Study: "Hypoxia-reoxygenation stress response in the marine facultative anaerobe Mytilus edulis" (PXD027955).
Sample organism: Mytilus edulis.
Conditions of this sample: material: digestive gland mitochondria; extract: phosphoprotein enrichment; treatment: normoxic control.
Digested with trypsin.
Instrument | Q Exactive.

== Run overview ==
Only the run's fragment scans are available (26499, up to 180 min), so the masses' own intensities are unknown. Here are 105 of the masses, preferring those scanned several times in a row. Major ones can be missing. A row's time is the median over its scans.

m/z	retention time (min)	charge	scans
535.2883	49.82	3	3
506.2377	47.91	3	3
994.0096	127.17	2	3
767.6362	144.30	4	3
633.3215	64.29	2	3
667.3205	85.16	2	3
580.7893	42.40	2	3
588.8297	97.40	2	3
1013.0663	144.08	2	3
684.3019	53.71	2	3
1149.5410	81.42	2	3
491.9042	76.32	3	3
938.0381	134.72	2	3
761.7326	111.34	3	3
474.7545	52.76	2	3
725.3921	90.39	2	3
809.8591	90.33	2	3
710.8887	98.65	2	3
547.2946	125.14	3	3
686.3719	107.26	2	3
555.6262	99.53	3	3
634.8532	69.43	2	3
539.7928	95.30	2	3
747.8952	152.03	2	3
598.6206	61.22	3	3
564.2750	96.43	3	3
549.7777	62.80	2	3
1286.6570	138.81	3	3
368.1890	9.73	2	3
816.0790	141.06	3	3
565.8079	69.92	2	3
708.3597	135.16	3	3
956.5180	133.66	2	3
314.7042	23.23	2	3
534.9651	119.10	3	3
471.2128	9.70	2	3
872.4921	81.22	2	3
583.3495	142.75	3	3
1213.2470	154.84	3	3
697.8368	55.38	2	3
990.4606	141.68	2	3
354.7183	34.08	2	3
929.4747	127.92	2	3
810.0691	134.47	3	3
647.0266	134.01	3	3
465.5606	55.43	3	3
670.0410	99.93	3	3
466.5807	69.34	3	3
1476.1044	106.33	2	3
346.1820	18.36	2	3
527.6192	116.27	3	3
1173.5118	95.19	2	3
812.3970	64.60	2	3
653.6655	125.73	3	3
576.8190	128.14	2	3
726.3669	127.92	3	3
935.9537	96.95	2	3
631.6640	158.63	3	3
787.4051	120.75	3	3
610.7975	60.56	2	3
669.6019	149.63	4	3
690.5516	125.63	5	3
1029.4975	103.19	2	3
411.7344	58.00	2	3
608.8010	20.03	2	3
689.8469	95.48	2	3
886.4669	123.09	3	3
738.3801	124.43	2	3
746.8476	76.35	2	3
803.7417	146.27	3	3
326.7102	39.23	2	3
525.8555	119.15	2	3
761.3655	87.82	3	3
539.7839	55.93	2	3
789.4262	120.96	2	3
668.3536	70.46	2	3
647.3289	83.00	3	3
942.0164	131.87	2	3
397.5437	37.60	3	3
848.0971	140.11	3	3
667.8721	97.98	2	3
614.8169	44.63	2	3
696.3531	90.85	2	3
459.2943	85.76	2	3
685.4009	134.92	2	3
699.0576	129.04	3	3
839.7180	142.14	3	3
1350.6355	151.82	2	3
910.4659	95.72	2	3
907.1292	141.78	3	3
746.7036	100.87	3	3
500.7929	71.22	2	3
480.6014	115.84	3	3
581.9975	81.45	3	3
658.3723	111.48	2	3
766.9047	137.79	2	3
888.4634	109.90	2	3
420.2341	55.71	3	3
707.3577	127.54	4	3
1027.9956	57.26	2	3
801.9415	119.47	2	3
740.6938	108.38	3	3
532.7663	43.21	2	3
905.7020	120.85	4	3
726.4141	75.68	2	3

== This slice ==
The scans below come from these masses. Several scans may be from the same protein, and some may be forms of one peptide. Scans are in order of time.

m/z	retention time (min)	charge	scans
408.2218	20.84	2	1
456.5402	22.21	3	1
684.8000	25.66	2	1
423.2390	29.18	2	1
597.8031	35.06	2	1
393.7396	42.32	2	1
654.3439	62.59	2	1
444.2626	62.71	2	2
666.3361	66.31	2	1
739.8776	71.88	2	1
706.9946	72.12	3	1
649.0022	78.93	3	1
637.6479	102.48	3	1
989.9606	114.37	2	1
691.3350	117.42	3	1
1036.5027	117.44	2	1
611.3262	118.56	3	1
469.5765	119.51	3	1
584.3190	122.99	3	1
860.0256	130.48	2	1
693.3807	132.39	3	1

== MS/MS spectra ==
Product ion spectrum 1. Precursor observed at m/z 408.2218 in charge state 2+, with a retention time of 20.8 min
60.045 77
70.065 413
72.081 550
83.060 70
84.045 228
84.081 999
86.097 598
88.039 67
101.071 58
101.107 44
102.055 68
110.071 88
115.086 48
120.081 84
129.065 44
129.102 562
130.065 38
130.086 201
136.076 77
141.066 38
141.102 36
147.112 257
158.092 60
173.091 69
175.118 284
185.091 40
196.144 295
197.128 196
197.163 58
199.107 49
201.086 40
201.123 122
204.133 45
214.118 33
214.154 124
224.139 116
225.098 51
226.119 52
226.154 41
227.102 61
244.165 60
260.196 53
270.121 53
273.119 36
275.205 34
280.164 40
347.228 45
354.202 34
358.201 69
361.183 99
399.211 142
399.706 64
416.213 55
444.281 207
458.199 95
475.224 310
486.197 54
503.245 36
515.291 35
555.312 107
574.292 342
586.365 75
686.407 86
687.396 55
Matched peaks: imm V (72.081), imm Q-NH3 (84.045), imm L/I (86.097), imm D (88.039), a1 (101.071), y1-NH3 (158.092), y1 (175.118), a2 (214.154), b2-H2O (224.139), y2-NH3 (273.119), y3 (361.183), precursor-H2O++ (399.211), precursor-NH3++ (399.706), y4-NH3 (458.199), y4 (475.224), y5 (574.292)
Sequences that fit: {"QLVNADR": "95%"}
Source protein: Phosphodiesterase (MEDL_56174, A0A8S3UDW2)

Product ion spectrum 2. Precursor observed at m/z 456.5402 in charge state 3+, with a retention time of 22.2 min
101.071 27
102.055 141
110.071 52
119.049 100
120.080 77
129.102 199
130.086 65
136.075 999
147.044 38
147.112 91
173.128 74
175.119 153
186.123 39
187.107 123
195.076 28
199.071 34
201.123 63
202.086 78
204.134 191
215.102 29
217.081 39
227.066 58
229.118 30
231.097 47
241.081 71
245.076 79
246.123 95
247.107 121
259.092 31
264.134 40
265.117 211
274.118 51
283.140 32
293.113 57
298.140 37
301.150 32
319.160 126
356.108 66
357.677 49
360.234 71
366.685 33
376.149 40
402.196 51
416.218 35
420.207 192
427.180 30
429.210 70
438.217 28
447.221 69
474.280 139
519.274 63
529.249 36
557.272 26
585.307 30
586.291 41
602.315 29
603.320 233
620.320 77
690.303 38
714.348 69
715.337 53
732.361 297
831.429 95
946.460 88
Matched peaks: imm E (102.055), imm Y (136.075), y1 (175.119), int. GK (186.123), int. DV-CO (187.107), int. VE-CO (201.123), int. DV (215.102), int. ED-CO (217.081), int. ED-H2O (227.066), int. VE (229.118), int. EE-CO (231.097), int. EE-H2O (241.081), int. ED (245.076), int. EE (259.092), a2 (265.117), b2 (293.113), y6-H2O++ (357.677), y3 (360.234), y6++ (366.685), y7++ (416.218), int. ENGK (429.210), y4 (474.280), y9-H2O++ (529.249), y5-H2O (585.307), y5-NH3 (586.291), y5 (603.320), y6-H2O (714.348), y6-NH3 (715.337), y6 (732.361), y7 (831.429), y8 (946.460)
Sequences that fit: {"YEEDVEENGKR": "99%"}
Source protein: Anion exchange protein (MEDL_18533, A0A8S3R493)

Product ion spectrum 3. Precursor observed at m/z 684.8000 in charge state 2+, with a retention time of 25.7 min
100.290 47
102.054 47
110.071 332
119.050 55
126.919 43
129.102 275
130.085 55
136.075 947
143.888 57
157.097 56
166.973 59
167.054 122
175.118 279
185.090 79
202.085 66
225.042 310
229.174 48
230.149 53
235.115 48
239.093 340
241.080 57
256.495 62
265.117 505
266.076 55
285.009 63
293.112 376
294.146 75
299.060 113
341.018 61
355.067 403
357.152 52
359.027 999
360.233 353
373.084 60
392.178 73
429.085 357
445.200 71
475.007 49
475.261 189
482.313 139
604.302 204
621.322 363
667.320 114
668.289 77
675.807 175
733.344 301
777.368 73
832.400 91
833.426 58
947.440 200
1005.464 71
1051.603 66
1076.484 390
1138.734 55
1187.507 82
Compared with scan 2, the neutral mass is about 0.99 Da heavier. The peaks in common include scan 2's b2, y1 and y3. Shifted by that mass: that scan's y4 to 475.261, y5 to 604.302, y6 to 733.344, y8 to 947.440.
Matched peaks: imm E (102.054), imm Y (136.075), y1 (175.118), a2 (265.117), b2 (293.112), y5-NH3++ (294.146), y3 (360.233), y4 (475.261), y5 (604.302), y6 (733.344), y8 (947.440), y9 (1076.484), y10-H2O (1187.507)
Sequences that fit: {"YEEDVEEN(+0.98)GKR": "98%"}
Source protein: Anion exchange protein (MEDL_18533, A0A8S3R493)

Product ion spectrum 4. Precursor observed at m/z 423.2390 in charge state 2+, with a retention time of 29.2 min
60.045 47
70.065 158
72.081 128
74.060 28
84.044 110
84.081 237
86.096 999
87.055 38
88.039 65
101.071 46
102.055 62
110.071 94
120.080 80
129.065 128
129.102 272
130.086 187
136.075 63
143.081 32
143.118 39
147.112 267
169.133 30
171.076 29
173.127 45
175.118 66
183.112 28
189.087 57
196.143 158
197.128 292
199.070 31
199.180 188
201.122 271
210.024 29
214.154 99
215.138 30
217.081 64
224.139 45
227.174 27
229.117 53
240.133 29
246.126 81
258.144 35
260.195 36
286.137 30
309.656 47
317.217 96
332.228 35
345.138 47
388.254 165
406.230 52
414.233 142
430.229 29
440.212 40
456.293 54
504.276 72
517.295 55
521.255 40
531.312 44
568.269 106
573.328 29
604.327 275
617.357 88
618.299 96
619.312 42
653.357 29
Matched peaks: imm S (60.045), imm E-H2O (84.044), imm K-NH3 (84.081), imm L/I (86.096), a1 (101.071), imm E (102.055), y1-H2O (129.102), y1-NH3 (130.086), y1 (147.112), a2 (214.154), b2-H2O (224.139), y2 (260.195), y3 (317.217), int. SEAG (345.138), y4 (388.254), precursor-H2O++ (414.233), b4-H2O (440.212), y5 (517.295), b6-H2O (568.269), y6 (604.327)
Sequences that fit: {"QISEAGLK": "99%"}
Source protein: HSPA4 (MEDL_61078, A0A8S3UTD7)

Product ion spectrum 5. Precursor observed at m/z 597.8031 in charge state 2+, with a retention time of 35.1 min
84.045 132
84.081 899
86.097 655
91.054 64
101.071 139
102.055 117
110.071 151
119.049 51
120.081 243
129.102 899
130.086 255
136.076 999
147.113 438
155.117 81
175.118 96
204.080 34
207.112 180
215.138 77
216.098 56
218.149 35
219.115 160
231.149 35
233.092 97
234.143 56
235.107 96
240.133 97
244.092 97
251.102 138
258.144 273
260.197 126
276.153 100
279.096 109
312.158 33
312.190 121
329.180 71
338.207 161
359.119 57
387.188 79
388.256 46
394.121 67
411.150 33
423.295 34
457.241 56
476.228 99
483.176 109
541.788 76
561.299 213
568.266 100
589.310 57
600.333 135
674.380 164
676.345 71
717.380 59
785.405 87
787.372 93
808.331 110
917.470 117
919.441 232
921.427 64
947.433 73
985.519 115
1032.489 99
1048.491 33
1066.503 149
Matched peaks: imm E-H2O (84.045), imm K-NH3 (84.081), imm L/I (86.097), imm Q (101.071), imm E (102.055), imm F (120.081), y1-H2O (129.102), y1-NH3 (130.086), y1 (147.113), y2-H2O (258.144), y2 (276.153), int. QSL (329.180), y3-H2O (387.188), y4 (476.228), y5 (589.310), y6 (676.345), y7-NH3 (787.372), b8 (919.441), b9 (1048.491), y9 (1066.503)
Sequences that fit: {"KFDQSLAEEK": "99%"}
Source protein: MYH9s (MEDL_12485, A0A8S3QQ76)

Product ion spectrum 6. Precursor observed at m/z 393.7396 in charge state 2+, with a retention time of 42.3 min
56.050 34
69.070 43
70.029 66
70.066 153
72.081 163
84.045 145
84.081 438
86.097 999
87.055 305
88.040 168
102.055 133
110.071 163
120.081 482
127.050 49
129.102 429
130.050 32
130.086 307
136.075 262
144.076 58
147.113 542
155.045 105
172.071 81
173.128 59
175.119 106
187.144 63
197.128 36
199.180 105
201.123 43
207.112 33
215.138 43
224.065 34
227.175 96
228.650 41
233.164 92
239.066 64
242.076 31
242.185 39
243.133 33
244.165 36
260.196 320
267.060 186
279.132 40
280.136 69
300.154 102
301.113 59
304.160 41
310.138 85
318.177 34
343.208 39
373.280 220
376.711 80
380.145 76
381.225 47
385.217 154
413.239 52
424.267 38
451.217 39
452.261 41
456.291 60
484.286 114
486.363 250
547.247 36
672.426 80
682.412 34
Matched peaks: imm E-H2O (84.045), imm K-NH3 (84.081), imm L/I (86.097), a1 (87.055), imm E (102.055), y1-H2O (129.102), y1-NH3 (130.086), a2 (144.076), y1 (147.113), b2-NH3 (155.045), b2 (172.071), y2-H2O (242.185), y2 (260.196), int. GEI (300.154), b3 (301.113), y3 (373.280), int. GEIL (413.239), y4 (486.363), y6 (672.426)
Sequences that fit: {"NGEILIK": "98%"}
Source protein: HSPA4 (MEDL_61078, A0A8S3UTD7)

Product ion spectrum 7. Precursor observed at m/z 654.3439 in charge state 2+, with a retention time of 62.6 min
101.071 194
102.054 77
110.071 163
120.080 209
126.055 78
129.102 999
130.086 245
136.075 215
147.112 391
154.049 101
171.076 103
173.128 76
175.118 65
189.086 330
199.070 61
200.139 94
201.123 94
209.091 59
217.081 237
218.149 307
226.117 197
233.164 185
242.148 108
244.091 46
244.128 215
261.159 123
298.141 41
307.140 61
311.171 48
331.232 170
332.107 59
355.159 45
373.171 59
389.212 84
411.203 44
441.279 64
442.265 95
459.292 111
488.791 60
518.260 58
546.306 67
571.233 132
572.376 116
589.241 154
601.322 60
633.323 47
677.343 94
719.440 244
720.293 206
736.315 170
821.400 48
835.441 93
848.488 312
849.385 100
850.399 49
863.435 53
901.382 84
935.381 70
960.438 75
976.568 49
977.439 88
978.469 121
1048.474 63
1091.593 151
Matched peaks: imm Q (101.071), imm E (102.054), imm F (120.080), y1-H2O (129.102), y1-NH3 (130.086), y1 (147.112), a2 (189.086), b2-H2O (199.070), y2-H2O (200.139), y2-NH3 (201.123), b2 (217.081), y2 (218.149), int. FI-CO (233.164), int. IQ (242.148), int. DK (244.128), int. FI (261.159), y3 (331.232), b3 (332.107), int. EDK-H2O (355.159), int. EDK (373.171), y4-H2O (441.279), y4-NH3 (442.265), y4 (459.292), y8++ (488.791), int. EFIQ (518.260), y9++ (546.306), b5-H2O (571.233), y5 (572.376), b5 (589.241), y6 (719.440), b6 (736.315), a7 (821.400), y7 (848.488), b7 (849.385), b8-NH3 (960.438), y8 (976.568), b8 (977.439), y9 (1091.593)
Sequences that fit: {"SEDKEFIQLAK": "99%"}
Source protein: SLC13A2_3_5 (MEDL_1255, A0A8S3PP97)

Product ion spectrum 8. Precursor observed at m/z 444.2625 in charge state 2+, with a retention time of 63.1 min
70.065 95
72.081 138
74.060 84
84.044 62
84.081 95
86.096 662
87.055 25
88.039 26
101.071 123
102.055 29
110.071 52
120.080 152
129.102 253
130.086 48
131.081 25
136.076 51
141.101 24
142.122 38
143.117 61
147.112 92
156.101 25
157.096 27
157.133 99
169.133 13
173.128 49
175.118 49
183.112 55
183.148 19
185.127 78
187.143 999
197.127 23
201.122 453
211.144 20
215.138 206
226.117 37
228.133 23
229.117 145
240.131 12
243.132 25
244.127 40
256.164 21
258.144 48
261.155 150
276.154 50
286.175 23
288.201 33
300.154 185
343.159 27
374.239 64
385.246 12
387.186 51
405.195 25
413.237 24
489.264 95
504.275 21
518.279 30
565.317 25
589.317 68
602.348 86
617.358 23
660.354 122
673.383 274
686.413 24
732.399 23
Matched peaks: a1 (74.060), imm K-NH3 (84.081), imm L/I (86.096), imm N (87.055), imm D (88.039), y1-H2O (129.102), y1-NH3 (130.086), y1 (147.112), int. LA-CO (157.133), int. LA (185.127), a2 (187.143), b2-H2O (197.127), int. ID-CO (201.122), b2 (215.138), int. LN (228.133), int. ID (229.117), y2-NH3 (244.127), y2 (261.155), b3 (286.175), int. AID (300.154), int. DLN (343.159), y3 (374.239), int. LAID (413.237), y4 (489.264), y5 (602.348), y6 (673.383)
Sequences that fit: {"TLAIDLNK": "99%"}
Source protein: Failed axon connections-like protein (MEDL_21561, A0A8S3RD17)

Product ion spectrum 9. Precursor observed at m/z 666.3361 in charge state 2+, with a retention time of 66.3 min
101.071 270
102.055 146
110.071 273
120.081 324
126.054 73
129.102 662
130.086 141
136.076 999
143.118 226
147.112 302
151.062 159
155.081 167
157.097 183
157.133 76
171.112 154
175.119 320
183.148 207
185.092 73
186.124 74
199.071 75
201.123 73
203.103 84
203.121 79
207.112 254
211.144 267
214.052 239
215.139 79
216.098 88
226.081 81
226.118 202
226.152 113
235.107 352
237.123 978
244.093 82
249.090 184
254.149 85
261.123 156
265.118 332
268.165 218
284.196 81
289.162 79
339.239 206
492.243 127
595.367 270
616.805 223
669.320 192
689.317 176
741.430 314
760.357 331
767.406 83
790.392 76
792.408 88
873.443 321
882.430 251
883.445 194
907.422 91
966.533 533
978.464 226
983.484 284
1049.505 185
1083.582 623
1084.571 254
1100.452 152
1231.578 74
Matched peaks: imm E (102.055), y1 (175.119), b2-CH4SO (185.092), b2 (249.090), y2 (289.162), y6 (689.317), y7 (760.357), y8 (873.443), y10 (1083.582)
Sequences that fit: {"TM(+15.99)PLLAGVDENR": "90%"}
Source protein: Phosphodiesterase (MEDL_56174, A0A8S3UDW2)

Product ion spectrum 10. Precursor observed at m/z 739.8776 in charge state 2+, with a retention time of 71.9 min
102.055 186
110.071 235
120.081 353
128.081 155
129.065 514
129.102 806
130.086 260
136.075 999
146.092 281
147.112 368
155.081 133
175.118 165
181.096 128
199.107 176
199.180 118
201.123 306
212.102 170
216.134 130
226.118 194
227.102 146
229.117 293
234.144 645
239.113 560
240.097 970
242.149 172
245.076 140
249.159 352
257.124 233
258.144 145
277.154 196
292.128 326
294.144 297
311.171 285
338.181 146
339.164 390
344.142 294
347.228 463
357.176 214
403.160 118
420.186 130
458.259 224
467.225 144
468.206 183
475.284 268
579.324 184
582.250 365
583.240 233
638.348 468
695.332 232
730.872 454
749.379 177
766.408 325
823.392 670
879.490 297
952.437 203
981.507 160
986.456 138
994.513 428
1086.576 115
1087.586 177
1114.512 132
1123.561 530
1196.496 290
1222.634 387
Matched peaks: imm E (102.055), y1-H2O (129.102), y1-NH3 (130.086), imm Y (136.075), y1 (147.112), int. LS (201.123), y2-H2O (216.134), int. VE (229.117), y2 (234.144), b2-H2O (239.113), b2-NH3 (240.097), int. LQ (242.149), int. ED (245.076), b2 (257.124), int. QY (292.128), b3-H2O (338.181), b3-NH3 (339.164), int. VED (344.142), y3 (347.228), int. QVE (357.176), int. QYQ (420.186), y4-NH3 (458.259), b4-H2O (467.225), b4-NH3 (468.206), y4 (475.284), b5-H2O (582.250), b5-NH3 (583.240), y5 (638.348), b6-H2O (695.332), precursor-H2O++ (730.872), y6-NH3 (749.379), y6 (766.408), b7-H2O (823.392), y7 (879.490), b8-H2O (986.456), y8 (994.513), b9-H2O (1114.512), y9 (1123.561), y10 (1222.634)
Sequences that fit: {"QQVEDLQYQLSK": "99%"}
Source protein: MYH9s (MEDL_12485, A0A8S3QQ76)

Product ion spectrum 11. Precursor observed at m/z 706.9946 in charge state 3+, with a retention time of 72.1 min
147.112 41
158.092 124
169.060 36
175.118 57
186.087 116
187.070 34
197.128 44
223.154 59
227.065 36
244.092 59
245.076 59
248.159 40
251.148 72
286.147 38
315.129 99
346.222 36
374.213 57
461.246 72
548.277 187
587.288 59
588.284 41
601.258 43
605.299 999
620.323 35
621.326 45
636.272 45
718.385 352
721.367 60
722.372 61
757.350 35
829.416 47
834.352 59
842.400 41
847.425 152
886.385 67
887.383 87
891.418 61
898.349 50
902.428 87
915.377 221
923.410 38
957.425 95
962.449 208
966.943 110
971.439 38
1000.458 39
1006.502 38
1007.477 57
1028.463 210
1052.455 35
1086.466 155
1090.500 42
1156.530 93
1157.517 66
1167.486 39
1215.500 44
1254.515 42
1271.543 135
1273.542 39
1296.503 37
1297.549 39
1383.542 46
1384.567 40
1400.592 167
Matched peaks: a2 (158.092), b2-NH3 (169.060), y1 (175.118), b2 (186.087), int. DE-H2O (227.065), int. QD (244.092), int. DE (245.076), y3-NH3 (286.147), b3 (315.129), y4 (374.213), y5 (461.246), y6 (548.277), y7-H2O (587.288), y7 (605.299), b11++ (636.272), y8 (718.385), b13++ (757.350), y9-H2O (829.416), y9 (847.425), a8 (887.383), b8-NH3 (898.349), y17++ (902.428), b8 (915.377), y10 (962.449), y18++ (966.943), b9 (1028.463), y11 (1090.500), b10 (1156.530), b11-NH3 (1254.515), b11 (1271.543), b12-NH3 (1383.542), b12 (1400.592)
Sequences that fit: {"NAEAERDELQDEIGSSAAGR as its M+1 isotope": "99%"}
Source protein: MYH9s (MEDL_12485, A0A8S3QQ76)

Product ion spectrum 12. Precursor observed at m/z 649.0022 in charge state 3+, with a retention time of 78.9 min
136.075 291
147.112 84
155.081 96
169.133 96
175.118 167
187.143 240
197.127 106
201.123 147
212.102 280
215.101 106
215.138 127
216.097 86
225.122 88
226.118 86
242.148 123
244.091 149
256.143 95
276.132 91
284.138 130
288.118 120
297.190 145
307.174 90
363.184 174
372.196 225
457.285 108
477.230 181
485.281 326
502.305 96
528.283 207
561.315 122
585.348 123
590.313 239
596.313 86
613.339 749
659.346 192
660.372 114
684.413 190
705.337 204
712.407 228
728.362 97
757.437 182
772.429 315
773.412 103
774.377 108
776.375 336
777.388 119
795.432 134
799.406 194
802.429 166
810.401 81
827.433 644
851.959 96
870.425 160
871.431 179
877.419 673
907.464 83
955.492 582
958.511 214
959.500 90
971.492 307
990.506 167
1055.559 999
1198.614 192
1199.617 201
Matched peaks: y1 (147.112), int. TAD (288.118), b5++ (307.174), y3 (363.184), b3 (372.196), a4 (457.285), y4 (477.230), b4 (485.281), a5 (585.348), y5 (590.313), b5-NH3 (596.313), b5 (613.339), a6 (684.413), y6 (705.337), b6 (712.407), y7 (776.375), b7-NH3 (810.401), b7 (827.433), y8 (877.419), b8 (955.492), y9 (990.506)
Sequences that fit: {"RSQLQVDQLTADLNSEK": "99%"}
Source protein: MYH9s (MEDL_12485, A0A8S3QQ76)

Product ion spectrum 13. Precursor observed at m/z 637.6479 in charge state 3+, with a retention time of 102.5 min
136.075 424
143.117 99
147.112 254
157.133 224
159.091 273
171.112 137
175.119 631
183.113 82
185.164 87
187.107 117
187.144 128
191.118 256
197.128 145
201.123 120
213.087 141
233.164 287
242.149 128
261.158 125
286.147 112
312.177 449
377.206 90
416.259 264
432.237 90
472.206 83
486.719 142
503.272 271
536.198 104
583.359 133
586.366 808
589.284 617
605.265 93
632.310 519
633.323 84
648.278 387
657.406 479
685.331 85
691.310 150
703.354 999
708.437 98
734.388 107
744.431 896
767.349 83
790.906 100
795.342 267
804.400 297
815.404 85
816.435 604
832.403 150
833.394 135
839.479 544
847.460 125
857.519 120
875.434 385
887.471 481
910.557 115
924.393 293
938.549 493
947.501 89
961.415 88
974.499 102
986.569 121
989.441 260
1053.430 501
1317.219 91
Matched peaks: y1 (175.119), int. AGL (242.149), y2-NH3 (286.147), y3 (416.259), y5 (586.366), b5 (648.278), y6 (657.406), b12++ (691.310), y7 (744.431), a6 (767.349), b6 (795.342), b14++ (804.400), y8 (857.519), b7 (924.393), y9 (986.569), b8 (1053.430)
Sequences that fit: {"M(+15.99)DRTQFEELSAGLLQR as its M+1 isotope": "90%"}
Source protein: HSPA4 (MEDL_61078, A0A8S3UTD7)

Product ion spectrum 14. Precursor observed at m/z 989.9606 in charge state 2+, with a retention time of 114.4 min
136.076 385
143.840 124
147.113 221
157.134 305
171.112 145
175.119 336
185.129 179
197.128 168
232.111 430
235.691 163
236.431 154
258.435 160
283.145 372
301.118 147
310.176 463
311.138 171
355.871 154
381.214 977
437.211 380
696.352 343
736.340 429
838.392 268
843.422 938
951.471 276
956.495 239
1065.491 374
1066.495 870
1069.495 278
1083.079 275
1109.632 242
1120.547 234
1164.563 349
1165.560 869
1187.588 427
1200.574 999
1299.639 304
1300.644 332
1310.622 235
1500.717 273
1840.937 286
Matched peaks: imm Y (136.076), y1 (147.113), a2 (157.134), b2 (185.129), y2 (310.176), y3 (381.214), y6 (696.352), y7 (843.422), y8 (956.495), y10 (1200.574), y11 (1299.639), y11 13C (1300.644)
Sequences that fit: {"AISNM(+15.99)M(+15.99)VDEIFSEVAYK": "99%"}
Source protein: Anion exchange protein (MEDL_18533, A0A8S3R493)

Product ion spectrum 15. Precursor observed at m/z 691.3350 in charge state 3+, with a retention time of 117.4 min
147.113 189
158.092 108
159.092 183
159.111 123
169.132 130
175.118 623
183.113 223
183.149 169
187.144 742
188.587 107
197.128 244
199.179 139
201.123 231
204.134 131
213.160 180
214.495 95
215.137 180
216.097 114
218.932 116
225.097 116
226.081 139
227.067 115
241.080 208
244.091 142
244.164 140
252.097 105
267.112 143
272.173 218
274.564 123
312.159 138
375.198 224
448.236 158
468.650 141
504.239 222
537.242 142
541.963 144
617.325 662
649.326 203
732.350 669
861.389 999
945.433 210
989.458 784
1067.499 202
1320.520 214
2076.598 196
Matched peaks: y1-NH3 (158.092), y1 (175.118), a2 (201.123), y3 (375.198), y4 (504.239), y5 (617.325), y6 (732.350), y7 (861.389), y8 (989.458)
Sequences that fit: {"EVQNQIQELQEDLEAER as its M+1 isotope": "75%", "EVQN(+0.98)QIQELQEDLEAER": "10%", "something unlisted": "15%"}
Deamidation and a 13C precursor both add about 1 Da.
Source protein: MYH9s (MEDL_12485, A0A8S3QQ76)

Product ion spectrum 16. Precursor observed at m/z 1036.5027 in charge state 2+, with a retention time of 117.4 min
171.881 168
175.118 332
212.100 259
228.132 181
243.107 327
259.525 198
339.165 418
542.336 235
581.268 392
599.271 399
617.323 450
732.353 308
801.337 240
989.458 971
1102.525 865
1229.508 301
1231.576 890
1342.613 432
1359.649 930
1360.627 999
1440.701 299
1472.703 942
Matched peaks: y1 (175.118), int. VQ (228.132), int. QN (243.107), b3-H2O (339.165), b5-H2O (581.268), b5 (599.271), y5 (617.323), y6 (732.353), y8 (989.458), y9 (1102.525), y10 (1231.576), y11-NH3 (1342.613), y11 (1359.649), y12 (1472.703)
Sequences that fit: {"EVQNQIQELQEDLEAER as its M+1 isotope": "99%"}
Source protein: MYH9s (MEDL_12485, A0A8S3QQ76)

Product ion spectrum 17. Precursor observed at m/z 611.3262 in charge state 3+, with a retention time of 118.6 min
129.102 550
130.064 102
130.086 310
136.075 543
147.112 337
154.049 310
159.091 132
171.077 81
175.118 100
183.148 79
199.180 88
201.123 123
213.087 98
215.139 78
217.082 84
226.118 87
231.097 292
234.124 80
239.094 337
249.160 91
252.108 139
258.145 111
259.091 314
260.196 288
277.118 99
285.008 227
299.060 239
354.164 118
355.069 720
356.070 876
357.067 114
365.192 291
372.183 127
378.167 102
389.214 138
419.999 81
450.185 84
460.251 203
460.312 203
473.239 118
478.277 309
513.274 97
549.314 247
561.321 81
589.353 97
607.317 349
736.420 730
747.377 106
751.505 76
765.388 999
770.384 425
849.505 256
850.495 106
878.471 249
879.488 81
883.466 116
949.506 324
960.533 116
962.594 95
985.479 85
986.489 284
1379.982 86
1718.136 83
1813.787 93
Matched peaks: y1-H2O (129.102), y1-NH3 (130.086), imm Y (136.075), y1 (147.112), b2 (252.108), y2-NH3 (258.145), b3 (365.192), y3-NH3 (372.183), y3 (389.214), y4 (460.251), b4 (478.277), b5 (549.314), y5 (607.317), b7-H2O (747.377), b7 (765.388), y6 (770.384), b8 (878.471), y7 (883.466), b9 (949.506)
Sequences that fit: {"HNILATDLALYFANQK": "99%"}
Source protein: Phosphodiesterase (MEDL_56174, A0A8S3UDW2)
Looks chimeric with: EELIFETLVK (2+, m/z 610.84): b2 (259.091), y4 (460.312), y5 (589.353), y6 (736.420), y7 (849.505), y8 (962.594)

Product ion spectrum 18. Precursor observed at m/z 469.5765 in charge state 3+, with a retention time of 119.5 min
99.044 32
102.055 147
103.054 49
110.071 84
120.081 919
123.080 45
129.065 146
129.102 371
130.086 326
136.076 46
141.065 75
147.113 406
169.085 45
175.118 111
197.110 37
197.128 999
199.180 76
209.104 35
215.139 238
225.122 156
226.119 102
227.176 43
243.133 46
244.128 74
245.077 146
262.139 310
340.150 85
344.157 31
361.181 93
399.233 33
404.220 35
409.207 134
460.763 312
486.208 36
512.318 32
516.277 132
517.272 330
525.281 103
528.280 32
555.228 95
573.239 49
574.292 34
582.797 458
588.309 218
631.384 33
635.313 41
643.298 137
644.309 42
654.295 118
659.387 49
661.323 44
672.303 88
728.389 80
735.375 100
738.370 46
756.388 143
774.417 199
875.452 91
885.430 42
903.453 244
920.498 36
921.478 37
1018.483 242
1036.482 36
Matched peaks: a1 (102.055), imm F (120.081), y1-H2O (129.102), y1-NH3 (130.086), y1 (147.113), a2 (215.139), b2-H2O (225.122), b2 (243.133), y2-H2O (244.128), int. DE (245.077), y2 (262.139), b3-H2O (340.150), int. ELR (399.233), y6++ (404.220), y3 (409.207), y7++ (460.763), int. LREL (512.318), y8-H2O++ (516.277), y8++ (525.281), int. ELRE (528.280), y9++ (582.797), a6 (728.389), b6-H2O (738.370), b6 (756.388), b7 (885.430)
Sequences that fit: {"ELDELRELFDK": "99%"}
Source protein: MYH9s (MEDL_12485, A0A8S3QQ76)

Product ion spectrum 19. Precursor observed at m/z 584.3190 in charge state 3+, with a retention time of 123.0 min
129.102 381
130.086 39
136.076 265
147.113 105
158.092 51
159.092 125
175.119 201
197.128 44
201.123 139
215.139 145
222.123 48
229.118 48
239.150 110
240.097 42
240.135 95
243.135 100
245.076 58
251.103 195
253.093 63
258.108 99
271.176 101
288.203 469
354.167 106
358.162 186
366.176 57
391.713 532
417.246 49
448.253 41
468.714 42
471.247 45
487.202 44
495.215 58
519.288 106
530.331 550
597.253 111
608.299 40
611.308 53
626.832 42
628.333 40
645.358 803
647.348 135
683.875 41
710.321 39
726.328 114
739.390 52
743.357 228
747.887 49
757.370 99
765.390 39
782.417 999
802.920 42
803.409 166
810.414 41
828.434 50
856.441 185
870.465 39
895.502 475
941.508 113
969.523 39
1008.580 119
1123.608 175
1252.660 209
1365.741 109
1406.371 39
Matched peaks: y1-NH3 (158.092), y1 (175.119), int. DI-CO (201.123), int. EL-CO (215.139), int. DI (229.118), b2-H2O (239.150), int. QE-H2O (240.097), b2-NH3 (240.135), int. EL (243.135), int. ED (245.076), int. HD (253.093), int. QE (258.108), y2-NH3 (271.176), y2 (288.203), int. LED (358.162), int. LHD (366.176), y6++ (391.713), y3 (417.246), y7++ (448.253), int. LEDI (471.247), int. ELED (487.202), y4 (530.331), b10++ (611.308), y10++ (626.832), b5 (628.333), y5 (645.358), b6-NH3 (726.328), y12-NH3++ (739.390), b6 (743.357), y12++ (747.887), y6-NH3 (765.390), y6 (782.417), y13-H2O++ (802.920), y13-NH3++ (803.409), b7 (856.441), y7 (895.502), b8 (969.523), y8 (1008.580), y9 (1123.608), y10 (1252.660), y11 (1365.741)
Sequences that fit: {"KQELEDILHDLELR": "90%"}
Source protein: MYH9s (MEDL_12485, A0A8S3QQ76)

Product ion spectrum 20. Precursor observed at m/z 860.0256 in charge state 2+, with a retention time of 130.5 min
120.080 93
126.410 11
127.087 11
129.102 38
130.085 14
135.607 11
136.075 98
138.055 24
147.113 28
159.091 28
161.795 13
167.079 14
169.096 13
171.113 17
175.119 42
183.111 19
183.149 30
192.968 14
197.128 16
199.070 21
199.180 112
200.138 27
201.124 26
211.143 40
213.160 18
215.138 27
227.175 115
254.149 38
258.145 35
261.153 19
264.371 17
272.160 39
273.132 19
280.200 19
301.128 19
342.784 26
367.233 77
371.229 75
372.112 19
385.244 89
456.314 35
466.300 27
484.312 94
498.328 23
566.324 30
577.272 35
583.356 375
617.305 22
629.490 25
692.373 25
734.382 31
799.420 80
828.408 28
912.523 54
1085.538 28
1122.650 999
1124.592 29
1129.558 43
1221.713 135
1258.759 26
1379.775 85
Matched peaks: int. AV (171.113), y1 (175.119), int. LS-H2O (183.111), int. PL-CO (183.149), int. VP (197.128), a2 (199.180), int. LS (201.124), int. PL (211.143), int. TI (215.138), b2 (227.175), int. LSA-H2O (254.149), int. SAV (258.145), int. LSA (272.160), int. LSAV (371.229), int. LLSA (385.244), b5 (498.328), y5-NH3 (566.324), y5 (583.356), y7 (799.420), y8 (912.523), y10 (1122.650), y11 (1221.713), y13 (1379.775)
Sequences that fit: {"ILLSAVPLLSEPPTIR": "99%"}
Source protein: Nose resistant-to-fluoxetine protein N-terminal domain-containing protein (MEDL_28749, A0A8S3S9Q0)

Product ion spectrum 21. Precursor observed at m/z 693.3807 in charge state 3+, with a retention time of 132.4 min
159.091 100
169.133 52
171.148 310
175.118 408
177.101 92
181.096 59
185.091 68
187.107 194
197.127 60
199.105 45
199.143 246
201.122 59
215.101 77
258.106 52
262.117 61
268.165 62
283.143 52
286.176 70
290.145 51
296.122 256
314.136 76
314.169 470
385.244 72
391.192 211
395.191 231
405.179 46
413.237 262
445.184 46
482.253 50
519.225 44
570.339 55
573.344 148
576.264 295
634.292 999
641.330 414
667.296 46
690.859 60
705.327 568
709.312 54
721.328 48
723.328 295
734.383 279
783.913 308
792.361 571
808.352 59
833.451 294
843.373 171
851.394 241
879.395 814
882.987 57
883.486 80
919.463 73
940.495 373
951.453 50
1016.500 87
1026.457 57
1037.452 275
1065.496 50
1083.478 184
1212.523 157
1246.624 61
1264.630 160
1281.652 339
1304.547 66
Matched peaks: a2 (171.148), y1 (175.118), b2 (199.143), a3 (286.176), b3 (314.169), a4 (385.244), b4 (413.237), y4 (573.344), y10++ (641.330), y11++ (690.859), int. PTFFTD (709.312), y12++ (734.383), y13++ (783.913), y14++ (833.451), y15++ (882.987), y15++ 13C (883.486), y7-NH3 (919.463), y16++ (940.495), y10-NH3 (1264.630), y10 (1281.652)
Sequences that fit: {"VVDVVVSVPTFFTDIERR": "99%"}
Source protein: HSPA4 (MEDL_61078, A0A8S3UTD7)

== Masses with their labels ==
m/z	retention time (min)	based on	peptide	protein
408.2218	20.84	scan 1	QLVNADR	Phosphodiesterase (A0A8S3UDW2)
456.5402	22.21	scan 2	YEEDVEENGKR	Anion exchange protein (A0A8S3R493)
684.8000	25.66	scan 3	YEEDVEEN(+0.98)GKR	Anion exchange protein (A0A8S3R493)
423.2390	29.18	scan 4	QISEAGLK	HSPA4 (A0A8S3UTD7)
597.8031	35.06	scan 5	KFDQSLAEEK	MYH9s (A0A8S3QQ76)
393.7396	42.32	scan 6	NGEILIK	HSPA4 (A0A8S3UTD7)
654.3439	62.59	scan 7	SEDKEFIQLAK	SLC13A2_3_5 (A0A8S3PP97)
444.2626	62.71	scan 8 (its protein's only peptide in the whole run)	TLAIDLNK	Failed axon connections-like protein (A0A8S3RD17) (rests on one peptide)
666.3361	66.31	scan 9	TM(+15.99)PLLAGVDENR	Phosphodiesterase (A0A8S3UDW2)
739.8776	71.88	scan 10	QQVEDLQYQLSK	MYH9s (A0A8S3QQ76)
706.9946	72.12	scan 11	NAEAERDELQDEIGSSAAGR as its M+1 isotope	MYH9s (A0A8S3QQ76)
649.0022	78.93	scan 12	RSQLQVDQLTADLNSEK	MYH9s (A0A8S3QQ76)
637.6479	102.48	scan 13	M(+15.99)DRTQFEELSAGLLQR as its M+1 isotope	HSPA4 (A0A8S3UTD7)
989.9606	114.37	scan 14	AISNM(+15.99)M(+15.99)VDEIFSEVAYK	Anion exchange protein (A0A8S3R493)
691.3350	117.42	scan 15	EVQNQIQELQEDLEAER as its M+1 isotope (uncertain)	MYH9s (A0A8S3QQ76)
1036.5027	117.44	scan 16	EVQNQIQELQEDLEAER as its M+1 isotope	MYH9s (A0A8S3QQ76)
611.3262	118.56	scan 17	HNILATDLALYFANQK	Phosphodiesterase (A0A8S3UDW2)
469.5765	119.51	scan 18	ELDELRELFDK	MYH9s (A0A8S3QQ76)
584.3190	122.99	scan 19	KQELEDILHDLELR	MYH9s (A0A8S3QQ76)
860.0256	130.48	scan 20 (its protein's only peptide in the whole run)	ILLSAVPLLSEPPTIR	Nose resistant-to-fluoxetine protein N-terminal domain-containing protein (A0A8S3S9Q0) (rests on one peptide)
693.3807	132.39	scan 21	VVDVVVSVPTFFTDIERR	HSPA4 (A0A8S3UTD7)

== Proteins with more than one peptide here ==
- Scans 1, 9 and 17: 3 peptides of Phosphodiesterase (MEDL_56174, A0A8S3UDW2). These scans cover residues 311-317, 651-666 and 771-782 of its 806 residues.
- Scans 2, 3 and 14: 2 peptides of Anion exchange protein (MEDL_18533, A0A8S3R493). These scans cover residues 68-78 and 279-295 of its 1028 residues.
- Scans 4, 6, 13 and 21: 4 peptides of HSPA4 (MEDL_61078, A0A8S3UTD7). These scans cover residues 111-117, 142-149, 152-169 and 304-319 of its 712 residues.
- Scans 5, 10, 11, 12, 15, 16, 18 and 19: 7 peptides of MYH9s (MEDL_12485, A0A8S3QQ76). These scans cover residues 931-944, 1090-1101, 1129-1145, 1466-1475, 1505-1515, 1719-1738 and 1756-1772 of its 1944 residues.